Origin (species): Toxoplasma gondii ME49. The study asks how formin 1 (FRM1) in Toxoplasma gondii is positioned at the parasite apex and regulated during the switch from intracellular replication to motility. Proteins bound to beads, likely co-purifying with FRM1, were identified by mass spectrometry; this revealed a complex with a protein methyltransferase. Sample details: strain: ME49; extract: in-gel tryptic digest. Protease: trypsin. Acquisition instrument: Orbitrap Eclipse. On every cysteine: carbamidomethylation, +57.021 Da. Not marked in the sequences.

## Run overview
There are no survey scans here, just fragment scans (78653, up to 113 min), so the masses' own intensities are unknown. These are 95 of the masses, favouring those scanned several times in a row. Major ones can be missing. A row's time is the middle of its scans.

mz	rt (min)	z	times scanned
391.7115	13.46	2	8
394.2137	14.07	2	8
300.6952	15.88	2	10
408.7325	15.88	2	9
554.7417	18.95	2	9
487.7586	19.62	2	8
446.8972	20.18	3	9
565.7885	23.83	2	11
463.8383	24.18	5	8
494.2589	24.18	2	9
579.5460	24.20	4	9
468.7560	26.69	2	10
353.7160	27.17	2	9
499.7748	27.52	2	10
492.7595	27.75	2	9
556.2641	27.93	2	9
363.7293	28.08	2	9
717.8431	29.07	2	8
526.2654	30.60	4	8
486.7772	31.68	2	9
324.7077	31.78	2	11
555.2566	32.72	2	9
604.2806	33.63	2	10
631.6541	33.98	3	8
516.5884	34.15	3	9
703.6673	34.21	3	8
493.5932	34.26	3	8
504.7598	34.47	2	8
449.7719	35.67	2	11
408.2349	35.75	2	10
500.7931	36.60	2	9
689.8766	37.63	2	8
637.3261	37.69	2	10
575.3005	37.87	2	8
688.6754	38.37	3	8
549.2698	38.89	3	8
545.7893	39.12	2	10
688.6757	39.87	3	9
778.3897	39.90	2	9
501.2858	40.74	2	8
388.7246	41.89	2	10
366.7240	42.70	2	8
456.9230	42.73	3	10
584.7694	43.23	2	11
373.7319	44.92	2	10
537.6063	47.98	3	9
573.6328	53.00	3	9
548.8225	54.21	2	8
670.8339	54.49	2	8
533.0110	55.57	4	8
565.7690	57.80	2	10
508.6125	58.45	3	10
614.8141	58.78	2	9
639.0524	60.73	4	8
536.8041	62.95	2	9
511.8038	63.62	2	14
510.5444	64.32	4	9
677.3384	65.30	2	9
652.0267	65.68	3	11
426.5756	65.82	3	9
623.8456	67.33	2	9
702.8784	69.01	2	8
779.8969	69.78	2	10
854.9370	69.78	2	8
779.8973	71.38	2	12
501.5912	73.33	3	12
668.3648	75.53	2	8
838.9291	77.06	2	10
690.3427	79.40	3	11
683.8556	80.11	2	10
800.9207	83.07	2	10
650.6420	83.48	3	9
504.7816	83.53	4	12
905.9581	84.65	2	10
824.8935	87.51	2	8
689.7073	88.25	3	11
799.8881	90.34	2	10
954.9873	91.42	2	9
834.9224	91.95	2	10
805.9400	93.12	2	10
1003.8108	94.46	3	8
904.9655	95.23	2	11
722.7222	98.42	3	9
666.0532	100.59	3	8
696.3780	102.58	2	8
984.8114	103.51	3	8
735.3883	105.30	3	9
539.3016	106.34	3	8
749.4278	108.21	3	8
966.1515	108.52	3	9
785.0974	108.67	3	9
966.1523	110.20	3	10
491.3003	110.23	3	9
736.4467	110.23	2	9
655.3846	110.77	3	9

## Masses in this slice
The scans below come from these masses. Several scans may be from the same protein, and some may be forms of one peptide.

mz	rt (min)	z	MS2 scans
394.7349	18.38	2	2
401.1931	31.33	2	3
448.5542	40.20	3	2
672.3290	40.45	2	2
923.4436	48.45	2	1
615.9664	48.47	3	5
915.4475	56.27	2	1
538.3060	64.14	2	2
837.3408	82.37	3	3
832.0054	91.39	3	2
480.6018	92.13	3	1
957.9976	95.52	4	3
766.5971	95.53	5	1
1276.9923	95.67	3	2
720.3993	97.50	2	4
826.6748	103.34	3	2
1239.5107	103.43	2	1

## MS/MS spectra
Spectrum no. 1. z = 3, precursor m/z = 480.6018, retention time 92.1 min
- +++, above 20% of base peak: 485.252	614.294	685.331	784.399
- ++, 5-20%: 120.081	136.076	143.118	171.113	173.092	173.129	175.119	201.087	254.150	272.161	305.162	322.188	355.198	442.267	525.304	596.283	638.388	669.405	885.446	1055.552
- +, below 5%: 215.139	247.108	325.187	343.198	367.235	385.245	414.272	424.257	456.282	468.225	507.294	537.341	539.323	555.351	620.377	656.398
Ions assigned: y5 (685.331), y4 (614.294), y3 (485.252), y6 (784.399), y1 (175.119), b2 (171.113), b7-18 (638.388), a2 (143.118), int. ALS-18 (254.150), y2 (322.188), y2-17 (305.162), int. ALS (272.161), immonium Y (136.076), immonium F (120.081), y9 (1055.552), int. AE (201.087), int. TA (173.092), y4-18 (596.283), b4 (385.245), y3-17 (468.225), int. LT (215.139), b7 (656.398), b5 (456.282), b4-18 (367.235)
Best match: VALTALSVAEYFR
Probability: 95%
Source protein: ATP synthase subunit beta (ATPB, A0A125YYY5)

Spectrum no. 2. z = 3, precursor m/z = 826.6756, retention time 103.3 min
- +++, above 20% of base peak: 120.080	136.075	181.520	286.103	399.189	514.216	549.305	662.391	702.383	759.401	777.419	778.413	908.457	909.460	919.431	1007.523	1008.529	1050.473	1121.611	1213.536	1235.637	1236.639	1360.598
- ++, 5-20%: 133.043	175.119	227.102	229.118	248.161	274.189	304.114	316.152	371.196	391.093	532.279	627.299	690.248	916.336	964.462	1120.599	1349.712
Ions assigned: y8 (919.431), y9 (1050.473), y7 (759.401), immonium Y (136.075), y10 (1213.536), y11 (1360.598), immonium F (120.080), y6 (702.383), y1 (175.119), b6 (690.248), y2 (274.189), b8 (916.336), y4 (532.279), y7-18^2 (371.196), int. CDD (391.093), immonium C(cam) (133.043)
Best match: GECDDLPEMAFYMCGGLEEVR
Probability: 99%
Source protein: ATP synthase subunit beta (ATPB, A0A125YYY5)
Likely interfering peptide: ESSIDLVMDLPGFTK [z=2] - y2 (248.161), b3 (304.114), y5 (549.305), y6 (662.391), y7 (777.419), y8 (908.457), y9 (1007.523), y11 (1235.637)

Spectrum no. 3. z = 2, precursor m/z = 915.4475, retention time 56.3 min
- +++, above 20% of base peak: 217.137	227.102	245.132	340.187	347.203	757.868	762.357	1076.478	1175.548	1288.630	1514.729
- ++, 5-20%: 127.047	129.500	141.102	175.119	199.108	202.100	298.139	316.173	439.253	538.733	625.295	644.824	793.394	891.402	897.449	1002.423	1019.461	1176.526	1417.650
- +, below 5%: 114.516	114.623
Ions assigned: y9 (1076.478), y10 (1175.548), y13 (1514.729), y13^2 (757.868), int. PE (227.102), a2 (217.137), b2 (245.132), int. PEI (340.187), y11 (1288.630), y3 (347.203), y6 (762.357), y1 (175.119), y8 (1019.461), y7 (891.402), int. PE-28 (199.108), y5 (625.295), y14^2 (793.394), y11^2 (644.824), y12 (1417.650), y8-17 (1002.423), int. APE (298.139), b3 (316.173), y9^2 (538.733)
Best match: MLAPEIVGQEHYDTAR
Probability: 99%
Source protein: ATP synthase subunit beta (ATPB, A0A125YYY5)

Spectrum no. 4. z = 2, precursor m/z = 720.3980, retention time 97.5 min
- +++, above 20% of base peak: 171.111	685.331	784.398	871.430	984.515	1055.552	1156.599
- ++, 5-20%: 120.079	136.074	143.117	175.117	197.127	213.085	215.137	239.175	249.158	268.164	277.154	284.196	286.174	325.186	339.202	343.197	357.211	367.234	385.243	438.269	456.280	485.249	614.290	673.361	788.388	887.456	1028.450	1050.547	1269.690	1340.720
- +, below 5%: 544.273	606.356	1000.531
Same neutral mass as scan 1, in a different charge state, but 5 min later. The peaks in common include scan 1's b4, b5, y1, y3, y4, y5, y6 and y9.
Ions assigned: y7 (871.430), y8 (984.515), y10 (1156.599), y9 (1055.552), y5 (685.331), y6 (784.398), b2 (171.111), y11 (1269.690), int. ALT-18 (268.164), y4 (614.290), immonium F (120.079), b3 (284.196), a2 (143.117), int. ALT (286.174), b5-18 (438.269), y1 (175.117), int. LT-18 (197.127), immonium Y (136.074), b5 (456.280), b4 (385.243), b4-18 (367.234), y3 (485.249), int. ALTA (357.211), y12 (1340.720), int. LT (215.137)
Best match: VALTALSVAEYFR
Probability: 99%
Source protein: ATP synthase subunit beta (ATPB, A0A125YYY5)

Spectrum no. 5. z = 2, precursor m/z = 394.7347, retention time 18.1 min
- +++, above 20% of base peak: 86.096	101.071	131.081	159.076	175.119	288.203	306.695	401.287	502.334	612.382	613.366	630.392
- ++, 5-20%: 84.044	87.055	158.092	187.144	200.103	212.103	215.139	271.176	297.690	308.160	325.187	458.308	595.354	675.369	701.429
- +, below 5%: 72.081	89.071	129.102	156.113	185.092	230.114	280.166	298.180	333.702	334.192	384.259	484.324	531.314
Ions assigned: a2 (131.081), y4 (502.334), y5 (630.392), y1 (175.119), y5-18^2 (306.695), immonium Q (101.071), y5-17 (613.366), y2 (288.203), b2 (159.076), immonium L/I (86.096), y3 (401.287), y5-18 (612.382), immonium Q-17 (84.044), y2-17 (271.176), int. QT-18 (212.103), int. TI-28 (187.144), y1-17 (158.092), int. AQ (200.103), int. TI (215.139), y6 (701.429), int. QT (230.114), y4-18 (484.324), y3-17 (384.259)
Best match: SAQTILR
Probability: 99%
Source protein: ATP synthase subunit beta (ATPB, A0A125YYY5)

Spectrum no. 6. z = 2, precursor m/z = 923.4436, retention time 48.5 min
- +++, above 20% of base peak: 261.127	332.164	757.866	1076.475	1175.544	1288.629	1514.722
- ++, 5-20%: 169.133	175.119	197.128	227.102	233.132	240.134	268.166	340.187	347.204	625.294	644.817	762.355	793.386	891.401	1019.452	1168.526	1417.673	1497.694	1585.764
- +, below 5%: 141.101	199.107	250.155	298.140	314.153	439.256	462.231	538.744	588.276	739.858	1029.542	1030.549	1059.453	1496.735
Against scan 3, the neutral mass is about 15.99 Da heavier. The peaks in common include that scan's y9^2, y10, y11, y11^2, y12, y13, y13^2 and y14^2. Shifted by that mass: that scan's b2 to 261.127, b3 to 332.164.
Ions assigned: y13 (1514.722), y9 (1076.475), b2 (261.127), y10 (1175.544), b3 (332.164), y13^2 (757.866), y11 (1288.629), y3 (347.204), int. PE (227.102), a2 (233.132), y6 (762.355), int. PEI (340.187), b3-64 (268.166), b2-64 (197.128), y14 (1585.764), y7 (891.401), y14^2 (793.386), y8 (1019.452), y5 (625.294), y1 (175.119), y12 (1417.673), y11^2 (644.817), y13-17 (1497.694), y4 (462.231), int. APE (298.140), y9-17 (1059.453), y10^2 (588.276), int. PEIV (439.256), y9^2 (538.744), int. PE-28 (199.107), b3-18 (314.153)
Best match: M[Oxidation]LAPEIVGQEHYDTAR
Probability: 99%
Source protein: ATP synthase subunit beta (ATPB, A0A125YYY5)

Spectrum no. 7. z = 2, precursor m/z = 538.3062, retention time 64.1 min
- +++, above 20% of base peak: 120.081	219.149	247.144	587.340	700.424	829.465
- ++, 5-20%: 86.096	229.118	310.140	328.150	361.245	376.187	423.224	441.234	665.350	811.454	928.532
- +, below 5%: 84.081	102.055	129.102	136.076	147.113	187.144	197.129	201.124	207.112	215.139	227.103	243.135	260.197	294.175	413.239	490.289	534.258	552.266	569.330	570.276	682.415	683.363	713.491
Ions assigned: a2 (219.149), y7 (829.465), immonium F (120.081), y5 (587.340), b2 (247.144), y6 (700.424), y7-18 (811.454), y8 (928.532), int. PET (328.150), b3 (376.187), y3 (361.245), int. PET-18 (310.140), int. LPET (441.234), int. VE (229.118), immonium L/I (86.096), int. PE (227.103), y1 (147.113), y5-18 (569.330), y1-18 (129.102), y5^2 (294.175), y2 (260.197), int. TI (215.139), y4 (490.289), immonium E (102.055), y6-18 (682.415), int. VE-28 (201.124), int. TI-18 (197.129), int. EL (243.135), immonium K-17 (84.081), int. TI-28 (187.144)
Best match: FVELPETIK
Probability: 99%
Source protein: ATP synthase subunit beta (ATPB, A0A125YYY5)

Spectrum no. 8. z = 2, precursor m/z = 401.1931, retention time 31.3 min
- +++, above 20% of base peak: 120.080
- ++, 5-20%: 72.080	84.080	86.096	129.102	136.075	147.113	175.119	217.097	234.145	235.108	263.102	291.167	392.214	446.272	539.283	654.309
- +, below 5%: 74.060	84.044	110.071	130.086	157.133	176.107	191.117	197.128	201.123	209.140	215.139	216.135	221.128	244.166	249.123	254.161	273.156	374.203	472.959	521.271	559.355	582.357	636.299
Ions assigned: immonium F (120.080), y6 (654.309), y4 (392.214), y5 (539.283), a2 (235.108), y3 (291.167), y1-18 (129.102), y1 (147.113), b2 (263.102), y2 (234.145), immonium K-17 (84.080), y6-18 (636.299), y1-17 (130.086), immonium T (74.060), y2-18 (216.135), y5-18 (521.271), y4-18 (374.203), int. FT-28 (221.128), int. FT (249.123), y3-18 (273.156)
Best match: FDFTGSK
Probability: 99%
Source protein: ATP synthase subunit beta (ATPB, A0A125YYY5)

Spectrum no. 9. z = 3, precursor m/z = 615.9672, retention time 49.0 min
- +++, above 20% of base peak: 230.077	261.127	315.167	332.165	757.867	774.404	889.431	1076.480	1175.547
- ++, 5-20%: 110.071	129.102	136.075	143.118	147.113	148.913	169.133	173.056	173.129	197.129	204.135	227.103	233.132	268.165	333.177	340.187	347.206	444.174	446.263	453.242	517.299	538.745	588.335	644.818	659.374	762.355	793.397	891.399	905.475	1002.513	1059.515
Same neutral mass as scan 6, in a different charge state. Recurring here: scan 6's y3, y6, y7, y9, y9^2, y10, y11^2 and y13^2.
Ions assigned: y9 (1076.480), y13^2 (757.867), b2 (261.127), b3 (332.165), y10 (1175.547), a2 (233.132), int. PEI (340.187), y6 (762.355), y7 (891.399), immonium H (110.071), b2-64 (197.129), b3-64 (268.165), y9^2 (538.745), immonium Y (136.075), y11^2 (644.818), y3 (347.206)
Best match: M[Oxidation]LAPEIVGQEHYDTAR
Probability: 99%
Source protein: ATP synthase subunit beta (ATPB, A0A125YYY5)
Likely interfering peptide: DGGIDDAAAIEGK [z=2] - y1 (147.113), b2 (173.056), y2 (204.135), b3 (230.077), y3 (333.177), y4 (446.263), y5 (517.299), y6 (588.335), y7 (659.374), y8 (774.404), y9 (889.431), y10 (1002.513)

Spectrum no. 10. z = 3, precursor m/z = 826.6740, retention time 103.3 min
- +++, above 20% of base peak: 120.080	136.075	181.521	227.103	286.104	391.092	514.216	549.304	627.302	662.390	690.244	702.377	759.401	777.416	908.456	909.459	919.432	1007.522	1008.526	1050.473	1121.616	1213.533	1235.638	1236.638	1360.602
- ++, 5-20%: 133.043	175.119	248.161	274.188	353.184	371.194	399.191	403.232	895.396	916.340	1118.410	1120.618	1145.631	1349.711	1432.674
The same precursor as scan 2 and at about the same time. The peaks in common include scan 2's y1, y2, y6, y7, y8, y9, y10 and y11.
Ions assigned: y8 (919.432), y9 (1050.473), y7 (759.401), y10 (1213.533), immonium F (120.080), immonium Y (136.075), int. CDD (391.092), y11 (1360.602), b6 (690.244), y6 (702.377), y3 (403.232), y7-18^2 (371.194), y2 (274.188), b10 (1118.410), b8 (916.340), immonium C(cam) (133.043), y1 (175.119)
Best match: GECDDLPEMAFYMCGGLEEVR
Probability: 99%
Source protein: ATP synthase subunit beta (ATPB, A0A125YYY5)
Likely interfering peptide: ESSIDLVMDLPGFTK [z=2] - y2 (248.161), y5 (549.304), y6 (662.390), y7 (777.416), y8 (908.456), y9 (1007.522), y11 (1235.638)

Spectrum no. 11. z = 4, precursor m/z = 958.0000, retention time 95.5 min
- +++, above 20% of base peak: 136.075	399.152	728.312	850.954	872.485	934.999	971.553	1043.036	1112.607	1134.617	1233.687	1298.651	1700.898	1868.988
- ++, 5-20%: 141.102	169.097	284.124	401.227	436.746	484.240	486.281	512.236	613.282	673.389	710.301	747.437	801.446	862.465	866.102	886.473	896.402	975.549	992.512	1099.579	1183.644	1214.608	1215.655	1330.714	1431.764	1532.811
Ions assigned: y18^2 (934.999), y16^2 (850.954), b10 (971.553), b12 (1233.687), b11 (1134.617), y25^2 (1298.651), b9 (872.485), int. PADD (399.152), immonium Y (136.075), y10 (1112.607), y16 (1700.898), y18 (1868.988), y20^2 (1043.036), b9^2 (436.746), y11 (1183.644), y7 (747.437), y9 (975.549), y8 (862.465), y25^3 (866.102), y19^2 (992.512), int. PAD (284.124), int. PADDL (512.236), b8 (801.446), b7 (673.389), b10^2 (486.281), y13 (1431.764), y21^2 (1099.579), b2-17 (169.097), y17^2 (886.473), b8^2 (401.227), y14 (1532.811), y23^2 (1214.608), int. PADDLT (613.282)
Best match: KGSITSVQAVYVPADDLTDPAPATTFAHLDATTVLSR
Probability: 99%
Source protein: ATP synthase subunit beta (ATPB, A0A125YYY5)

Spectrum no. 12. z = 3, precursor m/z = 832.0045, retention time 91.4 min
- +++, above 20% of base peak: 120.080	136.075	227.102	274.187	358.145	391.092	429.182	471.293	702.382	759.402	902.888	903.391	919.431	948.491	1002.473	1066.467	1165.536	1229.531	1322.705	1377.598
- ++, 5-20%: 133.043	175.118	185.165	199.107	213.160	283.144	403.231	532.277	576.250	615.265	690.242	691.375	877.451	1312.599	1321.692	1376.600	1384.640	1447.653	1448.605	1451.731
Relative to scan 2, this peptide measures about 15.99 Da heavier. Recurring here: that scan's b6, y1, y2, y4, y6, y7 and y8. Moved by the same mass: that scan's y9 to 1066.467, y10 to 1229.531, y11 to 1376.600.
Ions assigned: y8 (919.431), y7 (759.402), y9 (1066.467), immonium F (120.080), int. CDD (391.092), y15^2 isotope (903.391), int. PE (227.102), immonium Y (136.075), y9-64 (1002.473), y10 (1229.531), y10-64 (1165.536), y2 (274.187), int. PEM (358.145), int. PEMA (429.182), y11 isotope (1377.598), y6 (702.382), y15^2 (902.888), y11 (1376.600), y4 (532.277), y3 (403.231), y11-64 (1312.599), b6 (690.242), y10^2 (615.265), int. PE-28 (199.107), y1 (175.118), immonium C(cam) (133.043), int. PEMAF (576.250), y12 (1447.653)
Best match: GECDDLPEMAFYM[Oxidation]CGGLEEVR
Probability: 99%
Source protein: ATP synthase subunit beta (ATPB, A0A125YYY5)

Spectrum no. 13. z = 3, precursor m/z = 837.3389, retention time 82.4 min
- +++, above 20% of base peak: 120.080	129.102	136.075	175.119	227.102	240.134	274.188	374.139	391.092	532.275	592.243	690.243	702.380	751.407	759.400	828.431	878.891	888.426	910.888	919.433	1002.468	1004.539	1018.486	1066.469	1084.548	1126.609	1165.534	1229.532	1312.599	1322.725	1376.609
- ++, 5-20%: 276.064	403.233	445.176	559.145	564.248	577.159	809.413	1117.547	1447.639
Relative to scan 12, the neutral mass is about 16.00 Da heavier. Shared peaks include that scan's y4, y6, y7, y8, y9, y10, y11 and y12. Moved by the same mass, divided by the ion's charge: scan 12's y15^2 to 910.888.
Ions assigned: y8 (919.433), y10 (1229.532), y7 (759.400), y10-64 (1165.534), y9-64 (1002.468), int. PEM[Oxidation] (374.139), y9 (1066.469), y15^2 (910.888), y15-64^2 (878.891), int. CDD (391.092), y11 (1376.609), immonium Y (136.075), y2 (274.188), y6 (702.380), b6 (690.243), y11-64 (1312.599), y1 (175.119), y4 (532.275), immonium F (120.080), int. PEM[Oxidation]AF (592.243), int. PE (227.102), y12 (1447.639), int. PEM[Oxidation]A (445.176), y3 (403.233), int. CD (276.064), b5 (577.159), b5-18 (559.145)
Best match: GECDDLPEM[Oxidation]AFYM[Oxidation]CGGLEEVR
Probability: 99%
Source protein: ATP synthase subunit beta (ATPB, A0A125YYY5)

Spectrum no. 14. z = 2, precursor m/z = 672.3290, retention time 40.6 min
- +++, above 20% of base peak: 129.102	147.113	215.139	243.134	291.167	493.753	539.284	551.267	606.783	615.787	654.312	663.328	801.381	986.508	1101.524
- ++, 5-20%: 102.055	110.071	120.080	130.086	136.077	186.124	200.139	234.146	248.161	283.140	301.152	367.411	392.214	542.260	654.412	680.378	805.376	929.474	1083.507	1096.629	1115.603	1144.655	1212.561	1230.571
Relative to scan 8, this peptide measures about 542.27 Da heavier. Shared peaks include that scan's y1, y2, y3, y4, y5 and y6. Moved by the same mass: that scan's b2 to 805.376 (b7 here).
Ions assigned: y7 (801.381), y10 (1101.524), y10^2 (551.267), a2 (215.139), y1-18 (129.102), y11-18^2 (606.783), y11^2 (615.787), y5 (539.284), y9 (986.508), b2 (243.134), y3 (291.167), y9^2 (493.753), y6 (654.312), precursor-18^2 (663.328), y1 (147.113), y4 (392.214), y11 (1230.571), y1-17 (130.086), int. GK (186.124), y10-18 (1083.507), immonium F (120.080), immonium E (102.055), b7 (805.376), int. DGK (301.152), y10-18^2 (542.260), y2 (234.146), y8 (929.474), y11-18 (1212.561)
Best match: LEDGKFDFTGSK
Probability: 99%
Source protein: ATP synthase subunit beta (ATPB, A0A125YYY5)

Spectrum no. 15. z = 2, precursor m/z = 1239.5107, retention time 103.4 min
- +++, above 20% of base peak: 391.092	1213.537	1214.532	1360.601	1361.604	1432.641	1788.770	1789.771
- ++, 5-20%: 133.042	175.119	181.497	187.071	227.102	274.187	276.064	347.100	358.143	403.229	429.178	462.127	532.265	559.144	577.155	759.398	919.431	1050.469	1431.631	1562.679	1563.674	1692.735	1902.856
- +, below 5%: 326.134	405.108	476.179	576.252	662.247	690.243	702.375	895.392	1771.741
The same neutral mass as scan 2, at another charge and at about the same time. Recurring here: scan 2's y1, y2, y6, y7, y8, y9, y10 and y11.
Ions assigned: y15 (1788.770), y11 isotope (1361.604), int. CDD (391.092), y12 isotope (1432.641), y10 isotope (1214.532), y10 (1213.537), y11 (1360.601), y9 (1050.469), y8 (919.431), y12 (1431.631), y13 isotope (1563.674), int. CD (276.064), int. PE (227.102), y13 (1562.679), immonium C(cam) (133.042), y1 (175.119), y2 (274.187), y7 (759.398), b4 (462.127), int. PEM (358.143), y3 (403.229), b3 (347.100), b5-18 (559.144), b5 (577.155), int. PEMA (429.178), y4 (532.265), b2 (187.071), b6 (690.243), y15-17 (1771.741), y6 (702.375), int. PEMAF (576.252), a6 (662.247), int. ECD (405.108)
Best match: GECDDLPEMAFYMCGGLEEVR
Probability: 99%
Source protein: ATP synthase subunit beta (ATPB, A0A125YYY5)

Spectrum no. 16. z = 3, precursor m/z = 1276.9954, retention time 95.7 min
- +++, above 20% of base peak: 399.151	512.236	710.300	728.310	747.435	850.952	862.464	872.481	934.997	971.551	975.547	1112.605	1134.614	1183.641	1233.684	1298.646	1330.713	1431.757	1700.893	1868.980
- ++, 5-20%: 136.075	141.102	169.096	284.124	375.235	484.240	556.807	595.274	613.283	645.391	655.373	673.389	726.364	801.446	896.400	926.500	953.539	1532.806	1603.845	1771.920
The same neutral mass as scan 11, at another charge and at about the same time. Recurring here: that scan's y11, y13, y14, y16, y16^2, y18, y18^2 and y25^2.
Ions assigned: b12 (1233.684), y16^2 (850.952), y16 (1700.893), y18 (1868.980), y7 (747.435), b10 (971.551), y18^2 (934.997), y10 (1112.605), b11 (1134.614), y8 (862.464), int. PADD (399.151), y11 (1183.641), y9 (975.547), b9 (872.481), y13 (1431.757), y25^2 (1298.646), int. PADDL (512.236), b2-17 (169.096), b7 (673.389), y14 (1532.806), int. PAD (284.124), b8 (801.446), int. PADDLT (613.283), b7-18 (655.373), y17 (1771.920), y10^2 (556.807), immonium Y (136.075), a7 (645.391), y15 (1603.845), y3 (375.235), b10-18 (953.539)
Best match: KGSITSVQAVYVPADDLTDPAPATTFAHLDATTVLSR
Probability: 99%
Source protein: ATP synthase subunit beta (ATPB, A0A125YYY5)

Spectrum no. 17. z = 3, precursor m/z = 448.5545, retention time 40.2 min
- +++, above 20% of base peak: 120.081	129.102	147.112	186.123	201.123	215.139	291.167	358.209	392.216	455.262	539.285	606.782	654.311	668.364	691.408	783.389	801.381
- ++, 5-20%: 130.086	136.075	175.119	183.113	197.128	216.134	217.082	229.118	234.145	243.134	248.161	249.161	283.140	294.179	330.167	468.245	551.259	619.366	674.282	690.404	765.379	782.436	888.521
Same neutral mass as scan 14, at another charge and at about the same time. Shared peaks include that scan's y1, y2, y3, y4, y5, y6, y7 and y10^2.
Ions assigned: y1-18 (129.102), y7 (801.381), a2 (215.139), y6 (654.311), immonium F (120.081), y1 (147.112), y5 (539.285), y3 (291.167), int. GK (186.123), y4 (392.216), y11-18^2 (606.782), y1-17 (130.086), a3 (330.167), b2 (243.134), y2 (234.145), y2-18 (216.134), y10^2 (551.259)
Best match: LEDGKFDFTGSK
Probability: 99%
Source protein: ATP synthase subunit beta (ATPB, A0A125YYY5)

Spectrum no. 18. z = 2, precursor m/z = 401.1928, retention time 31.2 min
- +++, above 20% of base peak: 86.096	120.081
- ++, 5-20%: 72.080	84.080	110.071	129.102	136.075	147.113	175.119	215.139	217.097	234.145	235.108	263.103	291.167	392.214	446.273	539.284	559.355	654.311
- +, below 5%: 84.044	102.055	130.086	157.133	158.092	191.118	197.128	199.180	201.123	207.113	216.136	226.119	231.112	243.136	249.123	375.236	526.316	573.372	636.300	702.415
Same precursor as scan 8 and at about the same time. The peaks in common include that scan's b2, y1, y2, y3, y4, y5 and y6.
Ions assigned: immonium F (120.081), y1-18 (129.102), y6 (654.311), a2 (235.108), y4 (392.214), immonium K-17 (84.080), y3 (291.167), y5 (539.284), y1 (147.113), b2 (263.103), y2 (234.145), y1-17 (130.086), y6-18 (636.300), y2-18 (216.136), int. FT (249.123), int. FT-18 (231.112)
Best match: FDFTGSK
Probability: 99%
Source protein: ATP synthase subunit beta (ATPB, A0A125YYY5)

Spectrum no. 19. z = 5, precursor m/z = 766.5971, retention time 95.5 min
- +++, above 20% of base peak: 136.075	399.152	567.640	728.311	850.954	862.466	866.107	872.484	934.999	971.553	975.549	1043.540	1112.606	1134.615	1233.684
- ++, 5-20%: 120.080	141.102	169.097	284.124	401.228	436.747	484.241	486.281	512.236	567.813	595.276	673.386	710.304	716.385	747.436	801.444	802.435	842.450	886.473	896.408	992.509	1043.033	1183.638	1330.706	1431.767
The same neutral mass as scan 16, in a different charge state and at about the same time. Recurring here: scan 16's y7, y8, y9, y10, y11, y13, y16^2 and y18^2.
Ions assigned: y16^2 (850.954), y18^2 (934.999), b10 (971.553), b9 (872.484), b11 (1134.615), b12 (1233.684), int. PADD (399.152), immonium Y (136.075), y16^3 (567.640), y8 (862.466), y25^3 (866.107), y20^2 isotope (1043.540), y9 (975.549), y10 (1112.606), y19^2 (992.509), b9^2 (436.747), b10^2 (486.281), y11 (1183.638), y20^2 (1043.033), int. PADDL (512.236), int. PAD (284.124), b2-17 (169.097), y15^2 (802.435), y7 (747.436), b8 (801.444), b7 (673.386), y17^2 (886.473), y12 (1330.706), b11^2 (567.813), y16-17^2 (842.450), y13 (1431.767), b8^2 (401.228), y13^2 (716.385), immonium F (120.080)
Best match: KGSITSVQAVYVPADDLTDPAPATTFAHLDATTVLSR
Probability: 99%
Source protein: ATP synthase subunit beta (ATPB, A0A125YYY5)

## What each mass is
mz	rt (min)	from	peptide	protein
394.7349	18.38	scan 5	SAQTILR	ATPB
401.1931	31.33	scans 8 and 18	FDFTGSK	ATPB
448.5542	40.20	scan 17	LEDGKFDFTGSK	ATPB
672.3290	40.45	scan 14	LEDGKFDFTGSK	ATPB
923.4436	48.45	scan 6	M[Oxidation]LAPEIVGQEHYDTAR	ATPB
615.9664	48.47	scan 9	M[Oxidation]LAPEIVGQEHYDTAR	ATPB
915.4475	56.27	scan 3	MLAPEIVGQEHYDTAR	ATPB
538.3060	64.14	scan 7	FVELPETIK	ATPB
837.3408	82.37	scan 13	GECDDLPEM[Oxidation]AFYM[Oxidation]CGGLEEVR	ATPB
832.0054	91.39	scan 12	GECDDLPEMAFYM[Oxidation]CGGLEEVR	ATPB
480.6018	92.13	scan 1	VALTALSVAEYFR	ATPB
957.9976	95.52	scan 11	KGSITSVQAVYVPADDLTDPAPATTFAHLDATTVLSR	ATPB
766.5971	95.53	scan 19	KGSITSVQAVYVPADDLTDPAPATTFAHLDATTVLSR	ATPB
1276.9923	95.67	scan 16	KGSITSVQAVYVPADDLTDPAPATTFAHLDATTVLSR	ATPB
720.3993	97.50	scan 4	VALTALSVAEYFR	ATPB
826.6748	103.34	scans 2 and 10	GECDDLPEMAFYMCGGLEEVR	ATPB
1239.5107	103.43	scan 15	GECDDLPEMAFYMCGGLEEVR	ATPB

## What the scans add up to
- Scans 1, 2, 3, 4, 5, 6, 7, 8, 9, 10, 11, 12, 13, 14, 15, 16, 17, 18 and 19: 8 peptides of ATP synthase subunit beta (ATPB, A0A125YYY5). These scans cover residues 282-293, 311-323, 380-416, 436-451 and 510-546 of its 560 residues.